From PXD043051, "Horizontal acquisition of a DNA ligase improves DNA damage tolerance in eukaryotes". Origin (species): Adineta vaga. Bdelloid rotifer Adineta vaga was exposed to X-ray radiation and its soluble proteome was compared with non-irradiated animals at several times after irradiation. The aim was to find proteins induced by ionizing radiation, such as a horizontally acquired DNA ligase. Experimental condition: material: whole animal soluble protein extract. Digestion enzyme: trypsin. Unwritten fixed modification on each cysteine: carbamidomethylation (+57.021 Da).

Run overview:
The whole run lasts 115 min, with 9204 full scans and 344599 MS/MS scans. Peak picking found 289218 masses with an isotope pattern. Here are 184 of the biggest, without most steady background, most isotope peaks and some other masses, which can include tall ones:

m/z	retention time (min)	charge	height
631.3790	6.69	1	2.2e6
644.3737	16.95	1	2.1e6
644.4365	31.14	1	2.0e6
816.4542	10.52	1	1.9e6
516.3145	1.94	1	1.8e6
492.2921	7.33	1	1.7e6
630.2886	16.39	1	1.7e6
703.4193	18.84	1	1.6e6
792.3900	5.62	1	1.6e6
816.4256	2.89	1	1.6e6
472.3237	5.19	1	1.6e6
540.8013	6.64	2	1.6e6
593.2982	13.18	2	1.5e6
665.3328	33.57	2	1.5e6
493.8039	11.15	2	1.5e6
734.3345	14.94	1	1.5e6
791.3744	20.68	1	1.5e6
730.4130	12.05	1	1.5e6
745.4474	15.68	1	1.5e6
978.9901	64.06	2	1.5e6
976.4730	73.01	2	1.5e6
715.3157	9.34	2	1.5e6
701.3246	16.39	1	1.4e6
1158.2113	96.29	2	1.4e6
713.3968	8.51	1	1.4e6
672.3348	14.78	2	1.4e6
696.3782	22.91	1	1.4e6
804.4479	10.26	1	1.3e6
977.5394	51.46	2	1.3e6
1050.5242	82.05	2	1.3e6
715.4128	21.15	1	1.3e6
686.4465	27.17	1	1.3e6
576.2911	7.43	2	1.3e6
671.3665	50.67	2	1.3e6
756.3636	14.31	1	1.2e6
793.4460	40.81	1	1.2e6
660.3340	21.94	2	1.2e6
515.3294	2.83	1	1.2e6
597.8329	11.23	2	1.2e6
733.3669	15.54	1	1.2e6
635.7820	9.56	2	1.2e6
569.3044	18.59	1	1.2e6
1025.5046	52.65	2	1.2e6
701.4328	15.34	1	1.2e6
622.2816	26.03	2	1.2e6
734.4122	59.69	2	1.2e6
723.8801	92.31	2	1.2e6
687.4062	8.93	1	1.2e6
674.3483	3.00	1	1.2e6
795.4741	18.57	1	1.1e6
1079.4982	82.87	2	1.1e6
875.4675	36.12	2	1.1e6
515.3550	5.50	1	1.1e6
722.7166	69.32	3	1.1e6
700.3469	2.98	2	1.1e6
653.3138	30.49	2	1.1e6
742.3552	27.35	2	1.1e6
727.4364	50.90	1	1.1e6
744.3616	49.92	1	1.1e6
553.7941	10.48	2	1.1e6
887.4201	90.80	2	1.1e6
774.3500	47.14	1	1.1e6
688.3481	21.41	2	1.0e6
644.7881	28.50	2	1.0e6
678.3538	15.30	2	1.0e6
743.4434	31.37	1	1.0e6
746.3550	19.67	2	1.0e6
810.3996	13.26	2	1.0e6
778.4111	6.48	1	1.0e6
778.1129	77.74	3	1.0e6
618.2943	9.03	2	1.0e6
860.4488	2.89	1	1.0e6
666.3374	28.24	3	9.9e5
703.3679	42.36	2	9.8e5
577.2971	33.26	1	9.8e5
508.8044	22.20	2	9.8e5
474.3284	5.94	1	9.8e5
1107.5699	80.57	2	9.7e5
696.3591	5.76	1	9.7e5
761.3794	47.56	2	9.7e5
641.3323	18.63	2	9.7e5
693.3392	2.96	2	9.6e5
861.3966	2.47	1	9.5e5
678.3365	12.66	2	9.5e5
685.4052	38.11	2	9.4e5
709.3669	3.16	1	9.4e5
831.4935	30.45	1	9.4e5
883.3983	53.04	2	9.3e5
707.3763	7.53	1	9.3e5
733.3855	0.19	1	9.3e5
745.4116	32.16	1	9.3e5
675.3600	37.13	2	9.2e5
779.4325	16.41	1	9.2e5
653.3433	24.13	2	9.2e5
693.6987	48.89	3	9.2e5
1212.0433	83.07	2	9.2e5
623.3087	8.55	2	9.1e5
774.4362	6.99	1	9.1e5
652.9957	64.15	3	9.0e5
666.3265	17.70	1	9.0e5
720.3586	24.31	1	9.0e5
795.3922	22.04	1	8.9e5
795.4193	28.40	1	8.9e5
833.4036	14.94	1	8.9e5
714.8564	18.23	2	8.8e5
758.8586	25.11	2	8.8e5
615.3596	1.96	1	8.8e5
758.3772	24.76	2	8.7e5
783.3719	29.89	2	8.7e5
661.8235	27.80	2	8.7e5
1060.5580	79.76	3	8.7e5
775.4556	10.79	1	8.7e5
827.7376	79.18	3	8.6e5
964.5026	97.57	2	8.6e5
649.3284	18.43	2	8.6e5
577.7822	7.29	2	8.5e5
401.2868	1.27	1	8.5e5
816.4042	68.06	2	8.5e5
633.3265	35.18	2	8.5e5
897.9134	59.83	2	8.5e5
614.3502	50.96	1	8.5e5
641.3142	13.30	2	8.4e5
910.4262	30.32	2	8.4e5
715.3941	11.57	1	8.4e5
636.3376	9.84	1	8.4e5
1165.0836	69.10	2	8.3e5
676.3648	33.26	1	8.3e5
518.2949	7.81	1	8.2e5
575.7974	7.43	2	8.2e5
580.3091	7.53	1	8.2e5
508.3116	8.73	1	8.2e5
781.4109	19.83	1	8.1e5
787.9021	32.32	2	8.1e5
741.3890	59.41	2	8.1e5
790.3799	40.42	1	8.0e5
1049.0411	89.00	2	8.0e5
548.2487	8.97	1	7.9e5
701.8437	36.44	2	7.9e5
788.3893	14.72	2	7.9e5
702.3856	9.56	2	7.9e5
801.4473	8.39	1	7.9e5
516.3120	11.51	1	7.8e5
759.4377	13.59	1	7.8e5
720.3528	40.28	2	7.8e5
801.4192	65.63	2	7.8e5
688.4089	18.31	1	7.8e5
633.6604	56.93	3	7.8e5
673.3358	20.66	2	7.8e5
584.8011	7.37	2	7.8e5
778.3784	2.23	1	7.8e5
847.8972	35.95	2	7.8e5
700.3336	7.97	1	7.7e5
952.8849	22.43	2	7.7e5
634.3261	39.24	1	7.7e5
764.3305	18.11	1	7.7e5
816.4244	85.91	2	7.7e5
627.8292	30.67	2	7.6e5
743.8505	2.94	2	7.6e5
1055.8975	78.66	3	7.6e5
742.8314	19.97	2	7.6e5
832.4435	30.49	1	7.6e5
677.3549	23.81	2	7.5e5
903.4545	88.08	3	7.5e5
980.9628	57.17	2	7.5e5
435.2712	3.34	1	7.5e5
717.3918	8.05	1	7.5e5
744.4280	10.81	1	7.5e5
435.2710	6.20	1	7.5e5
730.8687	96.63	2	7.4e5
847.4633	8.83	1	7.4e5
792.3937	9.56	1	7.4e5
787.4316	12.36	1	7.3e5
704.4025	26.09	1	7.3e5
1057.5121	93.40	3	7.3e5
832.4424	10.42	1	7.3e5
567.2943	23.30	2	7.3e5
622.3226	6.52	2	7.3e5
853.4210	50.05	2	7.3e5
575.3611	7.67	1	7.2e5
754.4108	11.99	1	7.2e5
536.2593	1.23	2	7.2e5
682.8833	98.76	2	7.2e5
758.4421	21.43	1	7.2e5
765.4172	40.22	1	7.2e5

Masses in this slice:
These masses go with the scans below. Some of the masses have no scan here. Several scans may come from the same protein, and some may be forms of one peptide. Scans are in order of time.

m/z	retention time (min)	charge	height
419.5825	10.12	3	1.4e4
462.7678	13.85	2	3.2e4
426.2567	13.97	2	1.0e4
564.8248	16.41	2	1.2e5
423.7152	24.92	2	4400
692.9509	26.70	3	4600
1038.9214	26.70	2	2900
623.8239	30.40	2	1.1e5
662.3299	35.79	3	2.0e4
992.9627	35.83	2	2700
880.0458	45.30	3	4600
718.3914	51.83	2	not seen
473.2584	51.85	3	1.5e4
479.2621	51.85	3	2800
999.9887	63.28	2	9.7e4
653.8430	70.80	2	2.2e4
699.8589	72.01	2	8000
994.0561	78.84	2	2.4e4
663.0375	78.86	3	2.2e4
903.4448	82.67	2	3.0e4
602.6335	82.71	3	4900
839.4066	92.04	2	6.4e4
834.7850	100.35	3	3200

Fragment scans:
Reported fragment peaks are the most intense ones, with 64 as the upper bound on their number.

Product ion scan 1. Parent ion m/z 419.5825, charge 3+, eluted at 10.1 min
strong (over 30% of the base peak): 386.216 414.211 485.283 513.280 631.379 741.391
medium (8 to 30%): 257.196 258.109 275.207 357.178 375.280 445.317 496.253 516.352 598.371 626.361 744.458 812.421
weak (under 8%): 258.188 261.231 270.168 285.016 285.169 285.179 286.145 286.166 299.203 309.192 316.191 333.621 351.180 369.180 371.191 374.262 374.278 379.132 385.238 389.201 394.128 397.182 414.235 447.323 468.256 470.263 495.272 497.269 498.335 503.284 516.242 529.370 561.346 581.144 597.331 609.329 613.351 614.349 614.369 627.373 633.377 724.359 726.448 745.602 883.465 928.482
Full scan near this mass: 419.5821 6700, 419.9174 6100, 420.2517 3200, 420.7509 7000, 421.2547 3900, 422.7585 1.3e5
Peak assignments:
275.207	y2
374.278	y3
445.317	y4
516.352	y5
631.379	y6
316.191	y6++
744.458	y7
285.169	b2
414.211	b3
513.280	b4
626.361	b5
741.391	b6
371.191	b6++
812.421	b7
883.465	b8
257.196	y2-H2O
614.349	y6-NH3
726.448	y7-H2O
397.182	b3-NH3
495.272	b4-H2O
496.253	b4-NH3
609.329	b5-NH3
724.359	b6-NH3
386.216	a3
485.283	a4
598.371	a5
258.109	int QE
357.178	int QEV
470.263	int QEVL
ID: RQEVLDAAVKK (secure, 99%)
From: Uncharacterized protein (BJG266_LOCUS46042, A0A815WVT0, Adineta steineri)

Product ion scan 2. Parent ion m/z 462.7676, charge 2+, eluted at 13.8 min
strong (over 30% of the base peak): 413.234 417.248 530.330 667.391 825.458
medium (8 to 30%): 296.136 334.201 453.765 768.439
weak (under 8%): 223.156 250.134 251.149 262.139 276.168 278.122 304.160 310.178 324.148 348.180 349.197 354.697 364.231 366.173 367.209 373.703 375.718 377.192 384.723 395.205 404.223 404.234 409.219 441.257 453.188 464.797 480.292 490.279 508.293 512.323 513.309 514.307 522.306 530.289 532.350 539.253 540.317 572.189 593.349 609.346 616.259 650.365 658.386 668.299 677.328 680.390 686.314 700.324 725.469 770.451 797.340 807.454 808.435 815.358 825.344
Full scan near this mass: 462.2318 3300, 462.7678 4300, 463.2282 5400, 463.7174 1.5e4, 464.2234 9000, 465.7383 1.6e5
Peak assignments:
304.160	y2
417.248	y3
530.330	y4
667.391	y5
334.201	y5++
768.439	y6
384.723	y6++
825.458	y7
413.234	y7++
395.205	b4
508.293	b5
512.323	y4-H2O
513.309	y4-NH3
650.365	y5-NH3
807.454	y7-H2O
808.435	y7-NH3
404.223	y7-H2O++
377.192	b4-H2O
490.279	b5-H2O
367.209	a4
480.292	a5
453.765	precursor-H2O++
223.156	int HL-CO
251.149	int HL
296.136	int GTH
409.219	int GTHL
ID: VGTHLLER (secure, 99%)
From: Alanine--glyoxylate aminotransferase 2, mitochondrial (XAT740_LOCUS4584, A0A813V649, Adineta ricciae)

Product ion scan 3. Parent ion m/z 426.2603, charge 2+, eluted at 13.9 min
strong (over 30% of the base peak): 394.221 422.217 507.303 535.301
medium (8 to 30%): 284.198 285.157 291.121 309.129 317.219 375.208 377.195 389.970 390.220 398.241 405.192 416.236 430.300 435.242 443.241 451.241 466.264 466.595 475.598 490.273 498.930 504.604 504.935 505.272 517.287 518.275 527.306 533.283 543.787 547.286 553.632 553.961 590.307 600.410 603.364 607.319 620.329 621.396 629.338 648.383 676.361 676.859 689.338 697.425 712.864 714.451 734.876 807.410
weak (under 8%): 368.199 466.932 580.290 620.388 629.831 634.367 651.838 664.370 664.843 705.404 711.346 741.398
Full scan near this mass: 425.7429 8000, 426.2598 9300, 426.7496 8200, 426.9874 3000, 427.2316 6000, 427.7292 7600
Peak assignments:
317.219	y3
430.300	y4
600.410	y6
714.451	y7
309.129	b3
422.217	b4
535.301	b5
648.383	b6
705.404	b7
697.425	y7-NH3
291.121	b3-H2O
405.192	b4-NH3
517.287	b5-H2O
518.275	b5-NH3
394.221	a4
507.303	a5
620.388	a6
284.198	int GLL
285.157	int NGL
398.241	int NGLL
ID: HNGLLIGK (uncertain, 50%) / HNGLLLGK (uncertain, 50%)
The sequence fits with Ile and with Leu.
From: Alanine--glyoxylate aminotransferase 2, mitochondrial (XAT740_LOCUS4584, A0A813V649, Adineta ricciae)

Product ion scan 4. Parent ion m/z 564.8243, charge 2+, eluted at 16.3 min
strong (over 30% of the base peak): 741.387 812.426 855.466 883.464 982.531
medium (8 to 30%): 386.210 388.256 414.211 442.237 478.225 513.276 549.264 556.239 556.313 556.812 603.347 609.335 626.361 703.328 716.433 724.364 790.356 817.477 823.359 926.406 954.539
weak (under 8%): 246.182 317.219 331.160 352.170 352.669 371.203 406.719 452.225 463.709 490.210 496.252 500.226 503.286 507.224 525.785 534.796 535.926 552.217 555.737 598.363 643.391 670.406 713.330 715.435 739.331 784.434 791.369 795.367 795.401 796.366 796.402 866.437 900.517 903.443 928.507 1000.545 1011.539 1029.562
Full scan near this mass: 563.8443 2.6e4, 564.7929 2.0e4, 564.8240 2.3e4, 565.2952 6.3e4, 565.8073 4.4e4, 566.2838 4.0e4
Compared with scan 1, this peptide measures about 128.09 Da lighter. Shared peaks include scan 1's b3, b4, b5, b6, b7 and b8. Shifted by that mass: scan 1's y3 to 246.182 (y2 here), y4 to 317.219 (y3 here), y5 to 388.256 (y4 here), y6 to 503.286 (y5 here).
Peak assignments:
246.182	y2
317.219	y3
388.256	y4
503.286	y5
715.435	y7
414.211	b3
513.276	b4
626.361	b5
741.387	b6
371.203	b6++
812.426	b7
406.719	b7++
883.464	b8
442.237	b8++
982.531	b9
598.363	y6-H2O
954.539	y9-H2O
496.252	b4-NH3
609.335	b5-NH3
724.364	b6-NH3
795.401	b7-NH3
866.437	b8-NH3
386.210	a3
784.434	a7
855.466	a8
556.313	precursor-NH3++
556.812	precursor-NH3++ isotope
796.402	b7-NH3 isotope
ID: RQEVLDAAVK (secure, 99%)
From: Uncharacterized protein (BJG266_LOCUS46042, A0A815WVT0, Adineta steineri)

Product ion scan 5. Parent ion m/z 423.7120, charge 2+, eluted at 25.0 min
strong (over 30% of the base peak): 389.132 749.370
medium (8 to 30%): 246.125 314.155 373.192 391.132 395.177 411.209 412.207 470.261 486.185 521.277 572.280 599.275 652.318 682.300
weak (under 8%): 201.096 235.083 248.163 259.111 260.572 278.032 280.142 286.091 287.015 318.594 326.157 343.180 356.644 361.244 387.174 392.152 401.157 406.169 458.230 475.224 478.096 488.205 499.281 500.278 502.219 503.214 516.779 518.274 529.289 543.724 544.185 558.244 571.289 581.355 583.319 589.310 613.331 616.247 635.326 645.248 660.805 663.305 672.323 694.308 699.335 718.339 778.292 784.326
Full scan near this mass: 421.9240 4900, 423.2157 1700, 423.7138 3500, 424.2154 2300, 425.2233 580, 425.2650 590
Peak assignments:
248.163	y2
361.244	y3
521.277	y4
652.318	y5
749.370	y6
326.157	b3
486.185	b4
599.275	b5
682.300	b6-H2O
389.132	int PMC
502.219	int PMCI
ID: PPMCITK (secure, 98%)
From: Alanine--glyoxylate aminotransferase 2, mitochondrial (XAT740_LOCUS4584, A0A813V649, Adineta ricciae)

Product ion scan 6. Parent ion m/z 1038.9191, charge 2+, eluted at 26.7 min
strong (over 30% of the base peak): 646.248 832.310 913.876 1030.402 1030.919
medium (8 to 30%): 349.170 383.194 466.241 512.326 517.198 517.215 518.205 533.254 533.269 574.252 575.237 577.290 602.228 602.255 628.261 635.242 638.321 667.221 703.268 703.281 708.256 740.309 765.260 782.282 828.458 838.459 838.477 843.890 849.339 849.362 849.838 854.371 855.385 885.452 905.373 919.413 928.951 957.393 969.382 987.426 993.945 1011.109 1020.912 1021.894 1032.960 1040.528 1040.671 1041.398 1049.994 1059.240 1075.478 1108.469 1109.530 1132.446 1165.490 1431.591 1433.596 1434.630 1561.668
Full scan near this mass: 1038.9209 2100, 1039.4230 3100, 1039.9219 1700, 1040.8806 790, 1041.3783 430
Peak assignments:
466.241	y3
740.309	y5
854.371	y6
969.382	y7
1132.446	y8
1431.591	y11
849.362	y13++
913.876	y14++
957.393	y15++
517.198	b4
646.248	b5
703.268	b6
832.310	b7
1108.469	b9
905.373	y14-NH3++
1030.402	precursor-NH3++
ID: YSEHEGELYDNNCYQR (secure, 99%)
From: Cysteine-rich protein 1 (EDS130_LOCUS12249, A0A814IXT7, Adineta ricciae)

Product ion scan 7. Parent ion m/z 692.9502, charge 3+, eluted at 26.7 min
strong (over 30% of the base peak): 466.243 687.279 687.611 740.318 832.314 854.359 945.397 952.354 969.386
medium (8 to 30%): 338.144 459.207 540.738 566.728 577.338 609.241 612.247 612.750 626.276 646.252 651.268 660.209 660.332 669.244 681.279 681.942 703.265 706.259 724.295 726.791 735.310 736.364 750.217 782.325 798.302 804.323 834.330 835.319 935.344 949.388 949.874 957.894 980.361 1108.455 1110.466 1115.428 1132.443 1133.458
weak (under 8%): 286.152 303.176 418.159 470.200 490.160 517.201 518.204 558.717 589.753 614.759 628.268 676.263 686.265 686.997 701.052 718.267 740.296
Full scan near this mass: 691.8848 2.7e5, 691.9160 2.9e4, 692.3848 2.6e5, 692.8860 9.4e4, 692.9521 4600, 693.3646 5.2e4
Same neutral mass as scan 6, at another charge and at about the same time. The peaks in common include scan 6's b6, b7, b9, y3, y5, y6, y7 and y8.
Peak assignments:
303.176	y2
466.243	y3
626.276	y4
740.318	y5
854.359	y6
969.386	y7
1132.443	y8
566.728	y8++
517.201	b4
646.252	b5
703.265	b6
832.314	b7
945.397	b8
1108.455	b9
612.247	b10++
286.152	y2-NH3
609.241	y4-NH3
952.354	y7-NH3
1115.428	y8-NH3
614.759	y9-NH3++
687.279	precursor-NH3+++
612.750	b10++ isotope
687.611	precursor-NH3+++ isotope
ID: YSEHEGELYDNNCYQR (secure, 99%)
From: Cysteine-rich protein 1 (EDS130_LOCUS12249, A0A814IXT7, Adineta ricciae)

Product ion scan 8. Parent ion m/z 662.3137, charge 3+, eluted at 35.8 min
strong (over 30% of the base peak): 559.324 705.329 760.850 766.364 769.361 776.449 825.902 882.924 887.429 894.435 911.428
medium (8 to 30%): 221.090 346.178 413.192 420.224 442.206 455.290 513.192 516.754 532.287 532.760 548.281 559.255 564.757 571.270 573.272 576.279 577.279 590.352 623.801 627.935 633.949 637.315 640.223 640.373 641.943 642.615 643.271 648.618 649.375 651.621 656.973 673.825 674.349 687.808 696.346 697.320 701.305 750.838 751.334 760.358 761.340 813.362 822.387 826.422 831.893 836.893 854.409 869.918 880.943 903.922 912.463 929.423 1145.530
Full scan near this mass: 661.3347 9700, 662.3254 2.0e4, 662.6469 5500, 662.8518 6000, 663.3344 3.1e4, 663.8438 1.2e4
Peak assignments:
559.324	y5
674.349	y6
894.435	y8
1145.530	y10
573.272	y10++
623.801	y11++
705.329	y12++
769.361	y13++
825.902	y14++
854.409	y15++
882.924	y16++
911.428	y17++
221.090	b2
576.279	b6
564.757	y10-NH3++
760.358	y13-H2O++
760.850	y13-NH3++
559.255	b6-NH3
822.387	b8-H2O
548.281	a6
ID: YGGGLQYTNHGYDPTVSR (secure, 99%)
From: PH domain-containing protein (BJG266_LOCUS14489, A0A814EXL2, Adineta steineri)

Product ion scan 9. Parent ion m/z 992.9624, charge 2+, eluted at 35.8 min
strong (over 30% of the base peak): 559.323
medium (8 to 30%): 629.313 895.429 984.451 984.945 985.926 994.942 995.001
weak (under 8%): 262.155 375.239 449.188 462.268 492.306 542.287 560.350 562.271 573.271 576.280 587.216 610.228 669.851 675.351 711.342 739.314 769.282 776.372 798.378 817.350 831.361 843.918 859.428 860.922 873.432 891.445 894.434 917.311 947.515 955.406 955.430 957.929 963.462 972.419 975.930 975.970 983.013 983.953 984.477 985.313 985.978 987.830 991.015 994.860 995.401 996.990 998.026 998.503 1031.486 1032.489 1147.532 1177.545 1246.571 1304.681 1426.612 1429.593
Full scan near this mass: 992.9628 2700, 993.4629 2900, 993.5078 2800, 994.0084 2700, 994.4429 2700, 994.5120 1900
Same neutral mass as scan 8, at another charge and at about the same time. Shared peaks include scan 8's b6, y5, y8 and y10++.
Peak assignments:
262.155	y2
462.268	y4
559.323	y5
894.434	y8
1031.486	y9
573.271	y10++
1246.571	y11
576.280	b6
1426.612	b13
542.287	y5-NH3
983.953	precursor-H2O++
984.451	precursor-NH3++
984.945	precursor-NH3++ isotope
1032.489	y9 isotope
ID: YGGGLQYTNHGYDPTVSR (probable, 90%)
From: PH domain-containing protein (BJG266_LOCUS14489, A0A814EXL2, Adineta steineri)

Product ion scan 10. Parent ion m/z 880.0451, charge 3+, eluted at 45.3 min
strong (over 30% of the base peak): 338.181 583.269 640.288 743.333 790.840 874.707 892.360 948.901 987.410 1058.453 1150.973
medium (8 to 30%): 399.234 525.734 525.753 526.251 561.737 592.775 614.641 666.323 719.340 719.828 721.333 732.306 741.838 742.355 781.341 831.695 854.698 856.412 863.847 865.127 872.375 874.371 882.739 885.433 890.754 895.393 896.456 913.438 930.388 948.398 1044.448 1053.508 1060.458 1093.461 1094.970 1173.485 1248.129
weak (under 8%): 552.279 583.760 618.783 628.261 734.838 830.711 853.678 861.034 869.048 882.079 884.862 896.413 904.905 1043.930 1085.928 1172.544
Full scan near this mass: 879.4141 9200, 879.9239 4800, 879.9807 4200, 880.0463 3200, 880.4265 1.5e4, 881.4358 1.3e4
Peak assignments: nothing assigned
ID: no confident match

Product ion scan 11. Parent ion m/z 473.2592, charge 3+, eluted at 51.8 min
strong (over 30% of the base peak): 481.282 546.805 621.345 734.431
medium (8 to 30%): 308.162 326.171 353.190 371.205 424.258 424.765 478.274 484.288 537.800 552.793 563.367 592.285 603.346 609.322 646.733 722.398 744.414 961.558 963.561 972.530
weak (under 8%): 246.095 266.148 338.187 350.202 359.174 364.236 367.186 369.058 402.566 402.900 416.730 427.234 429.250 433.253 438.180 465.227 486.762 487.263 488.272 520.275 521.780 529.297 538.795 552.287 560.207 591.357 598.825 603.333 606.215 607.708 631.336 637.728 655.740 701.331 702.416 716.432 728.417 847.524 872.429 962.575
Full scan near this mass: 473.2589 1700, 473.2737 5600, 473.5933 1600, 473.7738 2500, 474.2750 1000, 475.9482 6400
Peak assignments:
371.205	y3
484.288	y4
621.345	y5
734.431	y6
847.524	y7
424.258	y7++
961.558	y8
481.282	y8++
546.805	y9++
603.346	y10++
402.566	y10+++
326.171	b3
353.190	y3-H2O
603.333	y5-H2O
716.432	y6-H2O
537.800	y9-H2O++
308.162	b3-H2O
359.174	int LMN
364.236	int LLH
402.900	y10+++ isotope
ID: (-18.01)-ETLMNLLHLHSK (favoured, 70%)
From: Uncharacterized protein (EDS130_LOCUS20926, A0A814CS61, Adineta ricciae), if the peptide is right

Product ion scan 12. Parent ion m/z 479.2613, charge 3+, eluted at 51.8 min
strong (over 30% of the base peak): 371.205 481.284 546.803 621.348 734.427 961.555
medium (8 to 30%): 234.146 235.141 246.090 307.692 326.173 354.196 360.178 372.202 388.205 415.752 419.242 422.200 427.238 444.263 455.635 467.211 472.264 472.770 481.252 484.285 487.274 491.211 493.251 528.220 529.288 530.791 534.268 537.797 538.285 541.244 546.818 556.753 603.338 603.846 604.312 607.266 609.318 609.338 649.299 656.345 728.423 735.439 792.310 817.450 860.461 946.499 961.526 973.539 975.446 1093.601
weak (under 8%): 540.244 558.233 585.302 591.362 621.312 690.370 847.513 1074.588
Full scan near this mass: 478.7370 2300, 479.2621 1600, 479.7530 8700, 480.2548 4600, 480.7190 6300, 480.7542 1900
Peak assignments:
234.146	y2
371.205	y3
484.285	y4
621.348	y5
734.427	y6
847.513	y7
961.555	y8
481.284	y8++
546.803	y9++
603.338	y10++
604.312	y5-NH3
415.752	y7-NH3++
472.770	y8-NH3++
1074.588	y9-H2O
537.797	y9-H2O++
538.285	y9-NH3++
326.173	b3-H2O
246.090	int MN
ID: ETLMNLLHLHSK (secure, 99%)
From: Uncharacterized protein (EDS130_LOCUS20926, A0A814CS61, Adineta ricciae)

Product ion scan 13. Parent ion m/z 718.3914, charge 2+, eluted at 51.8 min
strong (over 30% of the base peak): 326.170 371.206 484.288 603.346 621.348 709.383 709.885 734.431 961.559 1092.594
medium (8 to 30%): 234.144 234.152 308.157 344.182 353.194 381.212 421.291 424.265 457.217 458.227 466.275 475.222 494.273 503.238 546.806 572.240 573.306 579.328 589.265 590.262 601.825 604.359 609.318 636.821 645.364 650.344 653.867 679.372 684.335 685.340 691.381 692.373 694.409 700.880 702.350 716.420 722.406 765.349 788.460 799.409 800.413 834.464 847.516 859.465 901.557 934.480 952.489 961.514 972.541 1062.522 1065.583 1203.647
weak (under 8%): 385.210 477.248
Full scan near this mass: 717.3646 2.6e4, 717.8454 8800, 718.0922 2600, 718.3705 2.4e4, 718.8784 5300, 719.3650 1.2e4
Same neutral mass as scan 12, in a different charge state and at about the same time. The peaks in common include scan 12's y3, y4, y5, y6, y7, y8, y9++ and y10++.
Peak assignments:
234.144	y2
371.206	y3
484.288	y4
621.348	y5
734.431	y6
847.516	y7
424.265	y7++
961.559	y8
1092.594	y9
546.806	y9++
603.346	y10++
653.867	y11++
344.182	b3
475.222	b4
589.265	b5
702.350	b6
952.489	b8
1065.583	b9
601.825	b10++
353.194	y3-H2O
466.275	y4-H2O
716.420	y6-H2O
326.170	b3-H2O
457.217	b4-H2O
572.240	b5-NH3
684.335	b6-H2O
934.480	b8-H2O
636.821	b11-NH3++
709.383	precursor-H2O++
709.885	precursor-NH3++
ID: ETLMNLLHLHSK (secure, 99%)
From: Uncharacterized protein (EDS130_LOCUS20926, A0A814CS61, Adineta ricciae)

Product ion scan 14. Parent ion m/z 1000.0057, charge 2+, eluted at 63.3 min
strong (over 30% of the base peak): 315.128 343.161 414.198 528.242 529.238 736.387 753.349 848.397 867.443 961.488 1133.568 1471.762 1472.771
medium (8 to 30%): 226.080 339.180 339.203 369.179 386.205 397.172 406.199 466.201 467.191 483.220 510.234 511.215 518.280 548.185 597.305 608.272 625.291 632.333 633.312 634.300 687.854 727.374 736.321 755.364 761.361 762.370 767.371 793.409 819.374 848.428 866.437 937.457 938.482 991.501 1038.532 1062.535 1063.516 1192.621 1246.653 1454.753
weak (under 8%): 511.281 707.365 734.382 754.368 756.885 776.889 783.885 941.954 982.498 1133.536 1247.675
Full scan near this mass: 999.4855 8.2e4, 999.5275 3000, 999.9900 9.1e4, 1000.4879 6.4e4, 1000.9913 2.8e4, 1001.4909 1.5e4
Peak assignments: nothing assigned
ID: no peptide assigned

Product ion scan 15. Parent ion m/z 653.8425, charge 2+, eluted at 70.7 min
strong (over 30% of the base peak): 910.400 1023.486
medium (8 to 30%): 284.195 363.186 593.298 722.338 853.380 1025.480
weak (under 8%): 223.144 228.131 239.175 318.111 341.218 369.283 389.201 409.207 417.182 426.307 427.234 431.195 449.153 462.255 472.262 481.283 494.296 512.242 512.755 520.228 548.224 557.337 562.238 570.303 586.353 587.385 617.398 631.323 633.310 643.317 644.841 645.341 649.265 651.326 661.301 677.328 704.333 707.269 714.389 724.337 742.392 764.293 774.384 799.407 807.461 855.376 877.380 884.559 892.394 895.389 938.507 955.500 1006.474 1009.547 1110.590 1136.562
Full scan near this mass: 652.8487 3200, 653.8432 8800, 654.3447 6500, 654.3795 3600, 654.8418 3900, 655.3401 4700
Peak assignments:
363.186	y3
462.255	y4
593.298	y5
722.338	y6
853.380	y7
910.400	y8
1023.486	y9
512.242	y9++
1136.562	y10
284.195	b3
714.389	b7
704.333	y6-H2O
892.394	y8-H2O
1006.474	y9-NH3
644.841	precursor-H2O++
318.111	int GME
431.195	int IGME
449.153	int GMEM
ID: GLLIGMEMVTDK (secure, 99%)
From: Alanine--glyoxylate aminotransferase 2, mitochondrial (XAT740_LOCUS4584, A0A813V649, Adineta ricciae)

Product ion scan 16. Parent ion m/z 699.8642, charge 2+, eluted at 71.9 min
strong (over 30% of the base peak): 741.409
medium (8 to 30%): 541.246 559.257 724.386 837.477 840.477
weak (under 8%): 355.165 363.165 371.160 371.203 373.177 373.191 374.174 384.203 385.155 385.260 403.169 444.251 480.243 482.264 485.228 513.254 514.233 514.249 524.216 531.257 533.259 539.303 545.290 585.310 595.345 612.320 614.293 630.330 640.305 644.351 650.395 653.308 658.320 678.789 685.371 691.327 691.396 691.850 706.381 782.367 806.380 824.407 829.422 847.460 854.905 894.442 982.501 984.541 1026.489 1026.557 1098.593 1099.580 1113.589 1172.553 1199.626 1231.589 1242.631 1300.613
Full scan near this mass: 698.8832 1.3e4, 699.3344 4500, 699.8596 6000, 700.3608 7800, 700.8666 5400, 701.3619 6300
Peak assignments:
385.260	y3
545.290	y4
644.351	y5
741.409	y6
371.203	y6++
840.477	y7
1026.557	y8
1113.589	y9
1242.631	y10
373.177	b4
559.257	b5
658.320	b6
724.386	y6-NH3
355.165	b4-H2O
541.246	b5-H2O
640.305	b6-H2O
531.257	a5
630.330	a6
373.191	int SWV
ID: GVESWVPVCLPR (secure, 99%)
From: Vacuolar fusion protein MON1 homolog (EDS130_LOCUS5300, A0A813TAS4, Adineta ricciae)

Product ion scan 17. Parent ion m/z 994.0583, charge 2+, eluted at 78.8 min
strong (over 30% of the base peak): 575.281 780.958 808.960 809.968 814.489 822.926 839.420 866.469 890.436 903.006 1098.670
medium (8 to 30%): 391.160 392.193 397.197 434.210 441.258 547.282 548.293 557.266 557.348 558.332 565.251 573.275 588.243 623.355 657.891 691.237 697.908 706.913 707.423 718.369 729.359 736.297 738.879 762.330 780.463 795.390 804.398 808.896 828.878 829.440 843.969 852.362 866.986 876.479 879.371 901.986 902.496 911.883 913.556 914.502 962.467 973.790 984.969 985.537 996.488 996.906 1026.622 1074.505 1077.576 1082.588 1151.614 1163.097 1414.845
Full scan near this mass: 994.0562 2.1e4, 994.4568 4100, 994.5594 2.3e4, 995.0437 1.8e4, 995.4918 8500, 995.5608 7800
Peak assignments:
814.489	y7
913.556	y8
1026.622	y9
706.913	y13++
780.463	y14++
808.960	y15++
866.469	y16++
901.986	y17++
575.281	b6
890.436	b9
697.908	y13-H2O++
557.266	b6-H2O
876.479	b17-H2O++
547.282	a6
985.537	precursor-NH3++
391.160	int AN(+0.98)GF
392.193	int FPF
780.958	y14++ isotope
ID: AIAN(+0.98)GFPFAAIVTRPEIAK (secure, 99%)
From: Alanine--glyoxylate aminotransferase 2, mitochondrial (XAT740_LOCUS4584, A0A813V649, Adineta ricciae)

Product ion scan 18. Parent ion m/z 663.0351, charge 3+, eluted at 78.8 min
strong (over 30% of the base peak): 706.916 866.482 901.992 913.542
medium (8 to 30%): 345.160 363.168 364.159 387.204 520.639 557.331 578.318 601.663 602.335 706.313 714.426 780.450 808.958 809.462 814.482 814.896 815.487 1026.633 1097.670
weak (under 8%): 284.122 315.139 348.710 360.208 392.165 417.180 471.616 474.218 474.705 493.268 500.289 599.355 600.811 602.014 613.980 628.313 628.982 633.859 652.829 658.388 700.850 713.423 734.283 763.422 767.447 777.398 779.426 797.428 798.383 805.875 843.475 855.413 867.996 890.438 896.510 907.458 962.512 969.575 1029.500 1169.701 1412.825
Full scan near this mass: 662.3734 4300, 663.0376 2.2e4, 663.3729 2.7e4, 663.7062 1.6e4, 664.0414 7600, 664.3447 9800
The same neutral mass as scan 17, at another charge and at about the same time. Shared peaks include scan 17's y7, y8, y9, y13++, y14++, y15++, y16++ and y17++.
Peak assignments:
557.331	y5
713.423	y6
814.482	y7
913.542	y8
1026.633	y9
1097.670	y10
658.388	y12++
1412.825	y13
706.916	y13++
780.450	y14++
808.958	y15++
866.482	y16++
901.992	y17++
601.663	y17+++
890.438	b9
348.710	y6-NH3++
896.510	y8-NH3
387.204	int PFAA
500.289	int PFAAI
599.355	int PFAAIV
809.462	y15++ isotope
ID: AIAN(+0.98)GFPFAAIVTRPEIAK (secure, 98%)
From: Alanine--glyoxylate aminotransferase 2, mitochondrial (XAT740_LOCUS4584, A0A813V649, Adineta ricciae)

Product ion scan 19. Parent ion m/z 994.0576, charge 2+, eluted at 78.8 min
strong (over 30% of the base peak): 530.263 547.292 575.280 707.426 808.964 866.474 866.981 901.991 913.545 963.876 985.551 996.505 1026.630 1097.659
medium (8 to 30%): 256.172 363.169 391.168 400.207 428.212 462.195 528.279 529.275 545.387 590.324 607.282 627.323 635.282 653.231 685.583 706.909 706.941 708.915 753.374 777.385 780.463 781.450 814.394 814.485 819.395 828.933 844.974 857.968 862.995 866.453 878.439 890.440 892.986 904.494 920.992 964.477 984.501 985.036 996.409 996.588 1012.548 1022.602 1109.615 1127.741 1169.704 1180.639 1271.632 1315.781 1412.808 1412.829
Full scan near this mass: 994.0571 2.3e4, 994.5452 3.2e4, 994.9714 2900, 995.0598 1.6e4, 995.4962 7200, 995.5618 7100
Same precursor as scan 17 and at about the same time. The peaks in common include scan 17's y7, y8, y9, y13++, y14++, y15++, y16++ and y17++.
Peak assignments:
814.485	y7
913.545	y8
1026.630	y9
1097.659	y10
1315.781	y12
1412.829	y13
706.909	y13++
780.463	y14++
808.964	y15++
866.474	y16++
901.991	y17++
428.212	b5
575.280	b6
819.395	b8
890.440	b9
828.933	b16++
920.992	b18++
857.968	y16-NH3++
892.986	y17-H2O++
985.036	precursor-H2O++
985.551	precursor-NH3++
866.981	y16++ isotope
ID: AIAN(+0.98)GFPFAAIVTRPEIAK (secure, 99%)
From: Alanine--glyoxylate aminotransferase 2, mitochondrial (XAT740_LOCUS4584, A0A813V649, Adineta ricciae)

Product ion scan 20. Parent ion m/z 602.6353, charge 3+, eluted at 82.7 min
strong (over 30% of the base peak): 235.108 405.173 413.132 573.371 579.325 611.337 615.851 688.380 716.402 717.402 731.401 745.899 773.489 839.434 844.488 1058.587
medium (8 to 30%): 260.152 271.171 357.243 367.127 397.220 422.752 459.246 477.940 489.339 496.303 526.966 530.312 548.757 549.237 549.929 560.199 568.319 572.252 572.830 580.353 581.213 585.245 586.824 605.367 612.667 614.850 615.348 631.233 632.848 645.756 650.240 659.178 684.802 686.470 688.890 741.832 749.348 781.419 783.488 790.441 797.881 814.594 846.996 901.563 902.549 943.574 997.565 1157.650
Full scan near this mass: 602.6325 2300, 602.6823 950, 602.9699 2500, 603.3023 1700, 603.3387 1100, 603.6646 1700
Peak assignments:
731.401	y6
844.488	y7
422.752	y7++
943.574	y8
1058.587	y9
1157.650	y10
579.325	y10++
614.850	y11++
688.380	y12++
745.899	y13++
781.419	y14++
413.132	b4-H2O
560.199	b5-H2O
631.233	b6-H2O
615.348	y11++ isotope
615.851	y11++ 2nd isotope
ID: EDADFAVDVLEDAIRK (secure, 99%)
From: Alanine--glyoxylate aminotransferase 2, mitochondrial (XAT740_LOCUS4584, A0A813V649, Adineta ricciae)

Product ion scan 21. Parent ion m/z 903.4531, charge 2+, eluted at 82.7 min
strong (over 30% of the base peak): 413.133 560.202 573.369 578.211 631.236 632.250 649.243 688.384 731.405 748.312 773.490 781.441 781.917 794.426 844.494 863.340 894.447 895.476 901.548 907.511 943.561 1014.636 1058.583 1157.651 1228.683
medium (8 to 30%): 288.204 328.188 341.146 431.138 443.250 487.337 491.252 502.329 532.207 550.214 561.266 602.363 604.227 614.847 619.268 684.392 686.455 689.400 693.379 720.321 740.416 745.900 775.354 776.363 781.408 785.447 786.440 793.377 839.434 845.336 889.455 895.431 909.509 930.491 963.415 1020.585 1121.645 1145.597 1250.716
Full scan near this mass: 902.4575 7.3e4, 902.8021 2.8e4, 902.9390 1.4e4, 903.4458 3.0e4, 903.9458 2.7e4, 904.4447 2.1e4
Same neutral mass as scan 20, at another charge and at about the same time. The peaks in common include that scan's y7, y8, y9, y10, y11++, y12++, y13++ and y14++.
Peak assignments:
487.337	y4
602.363	y5
731.405	y6
844.494	y7
943.561	y8
1058.583	y9
1157.651	y10
1228.683	y11
614.847	y11++
688.384	y12++
745.900	y13++
781.408	y14++
431.138	b4
578.211	b5
649.243	b6
748.312	b7
863.340	b8
413.133	b4-H2O
560.202	b5-H2O
631.236	b6-H2O
845.336	b8-H2O
550.214	a5
720.321	a7
894.447	precursor-H2O++
781.917	y14++ isotope
ID: EDADFAVDVLEDAIRK (secure, 99%)
From: Alanine--glyoxylate aminotransferase 2, mitochondrial (XAT740_LOCUS4584, A0A813V649, Adineta ricciae)
Likely co-fragmented peptide: EVVYSNTIQSLATIIR (2+, m/z 904.00): y2 288.204, b3 328.188, b4 491.252, y5 573.369, y6 686.455, y7 773.490, b7 793.377, y8 901.548, y9 1014.636

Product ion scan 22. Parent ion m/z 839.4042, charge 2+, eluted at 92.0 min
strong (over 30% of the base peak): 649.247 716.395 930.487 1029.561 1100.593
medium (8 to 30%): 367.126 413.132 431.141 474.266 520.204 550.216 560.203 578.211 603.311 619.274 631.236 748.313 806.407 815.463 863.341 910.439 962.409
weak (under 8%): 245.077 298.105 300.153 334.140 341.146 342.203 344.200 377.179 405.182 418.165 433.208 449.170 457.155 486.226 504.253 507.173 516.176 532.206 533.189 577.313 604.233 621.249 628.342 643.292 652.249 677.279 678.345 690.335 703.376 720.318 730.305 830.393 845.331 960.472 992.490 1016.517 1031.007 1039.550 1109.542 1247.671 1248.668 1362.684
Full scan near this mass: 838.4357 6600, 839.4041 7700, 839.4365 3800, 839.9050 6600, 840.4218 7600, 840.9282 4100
Compared with scan 20, this peptide measures about 128.09 Da lighter. Moved by the same mass: that scan's y6 to 603.311 (y5 here), y7 to 716.395 (y6 here), y9 to 930.487 (y8 here), y10 to 1029.561 (y9 here).
Peak assignments:
474.266	y4
603.311	y5
716.395	y6
815.463	y7
930.487	y8
1029.561	y9
1100.593	y10
1247.671	y11
1362.684	y12
245.077	b2
431.141	b4
578.211	b5
649.247	b6
748.313	b7
863.341	b8
962.409	b9
298.105	b3-H2O
413.132	b4-H2O
560.203	b5-H2O
631.236	b6-H2O
730.305	b7-H2O
845.331	b8-H2O
550.216	a5
621.249	a6
720.318	a7
830.393	precursor-H2O++
300.153	int DAI
334.140	int ADF
342.203	int VLE
433.208	int DFAV
449.170	int DADF
1248.668	y11 isotope
ID: EDADFAVDVLEDAIR (secure, 99%)
From: Alanine--glyoxylate aminotransferase 2, mitochondrial (XAT740_LOCUS4584, A0A813V649, Adineta ricciae)

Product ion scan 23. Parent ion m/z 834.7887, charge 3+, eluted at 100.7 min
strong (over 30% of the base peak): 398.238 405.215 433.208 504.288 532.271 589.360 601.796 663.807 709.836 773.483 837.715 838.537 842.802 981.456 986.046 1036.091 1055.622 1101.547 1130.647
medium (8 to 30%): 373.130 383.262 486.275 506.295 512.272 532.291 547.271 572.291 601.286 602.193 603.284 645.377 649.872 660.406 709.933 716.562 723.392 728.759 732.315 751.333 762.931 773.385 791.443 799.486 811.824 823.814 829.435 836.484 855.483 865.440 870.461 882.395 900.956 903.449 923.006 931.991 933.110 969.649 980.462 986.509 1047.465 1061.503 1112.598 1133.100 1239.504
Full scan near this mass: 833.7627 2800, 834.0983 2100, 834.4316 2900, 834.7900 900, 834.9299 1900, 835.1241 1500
Peak assignments: nothing assigned
ID: no reliable match

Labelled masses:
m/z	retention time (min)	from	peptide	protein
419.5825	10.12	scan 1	RQEVLDAAVKK	Uncharacterized protein (A0A815WVT0)
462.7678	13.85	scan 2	VGTHLLER	Alanine--glyoxylate aminotransferase 2, mitochondrial (A0A813V649)
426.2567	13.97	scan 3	HNGLLIGK (I or L uncertain)	Alanine--glyoxylate aminotransferase 2, mitochondrial (A0A813V649)
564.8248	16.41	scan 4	RQEVLDAAVK	Uncharacterized protein (A0A815WVT0)
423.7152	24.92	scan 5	PPMCITK	Alanine--glyoxylate aminotransferase 2, mitochondrial (A0A813V649)
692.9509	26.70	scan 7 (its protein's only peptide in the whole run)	YSEHEGELYDNNCYQR	Cysteine-rich protein 1 (A0A814IXT7) (rests on one peptide)
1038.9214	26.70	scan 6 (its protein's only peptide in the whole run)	YSEHEGELYDNNCYQR	Cysteine-rich protein 1 (A0A814IXT7) (rests on one peptide)
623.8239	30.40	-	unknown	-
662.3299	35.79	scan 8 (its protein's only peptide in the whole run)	YGGGLQYTNHGYDPTVSR	PH domain-containing protein (A0A814EXL2) (rests on one peptide)
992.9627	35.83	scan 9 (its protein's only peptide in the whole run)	YGGGLQYTNHGYDPTVSR	PH domain-containing protein (A0A814EXL2) (rests on one peptide)
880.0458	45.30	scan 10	unknown	-
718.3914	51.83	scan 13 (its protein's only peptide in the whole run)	ETLMNLLHLHSK	Uncharacterized protein (A0A814CS61) (rests on one peptide)
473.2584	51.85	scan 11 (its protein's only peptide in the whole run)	(-18.01)-ETLMNLLHLHSK (uncertain)	Uncharacterized protein (A0A814CS61), if the peptide is right (rests on one peptide)
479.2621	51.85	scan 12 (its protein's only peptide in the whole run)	ETLMNLLHLHSK	Uncharacterized protein (A0A814CS61) (rests on one peptide)
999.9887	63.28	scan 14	unknown	-
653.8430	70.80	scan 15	GLLIGMEMVTDK	Alanine--glyoxylate aminotransferase 2, mitochondrial (A0A813V649)
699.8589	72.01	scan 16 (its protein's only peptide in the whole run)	GVESWVPVCLPR	Vacuolar fusion protein MON1 homolog (A0A813TAS4) (rests on one peptide)
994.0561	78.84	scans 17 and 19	AIAN(+0.98)GFPFAAIVTRPEIAK	Alanine--glyoxylate aminotransferase 2, mitochondrial (A0A813V649)
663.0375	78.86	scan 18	AIAN(+0.98)GFPFAAIVTRPEIAK	Alanine--glyoxylate aminotransferase 2, mitochondrial (A0A813V649)
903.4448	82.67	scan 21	EDADFAVDVLEDAIRK	Alanine--glyoxylate aminotransferase 2, mitochondrial (A0A813V649)
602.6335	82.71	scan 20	EDADFAVDVLEDAIRK	Alanine--glyoxylate aminotransferase 2, mitochondrial (A0A813V649)
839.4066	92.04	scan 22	EDADFAVDVLEDAIR	Alanine--glyoxylate aminotransferase 2, mitochondrial (A0A813V649)
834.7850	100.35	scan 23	unknown	-

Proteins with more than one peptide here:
- Scans 1 and 4: 2 peptides of Uncharacterized protein (BJG266_LOCUS46042, A0A815WVT0, Adineta steineri). These scans cover residues 39-49 of its 249 residues.
- Scans 2, 3, 5, 15, 17, 18, 19, 20, 21 and 22: 7 peptides of Alanine--glyoxylate aminotransferase 2, mitochondrial (XAT740_LOCUS4584, A0A813V649, Adineta ricciae). These scans cover residues 309-327, 365-372, 391-402, 422-429 and 441-463 of its 465 residues.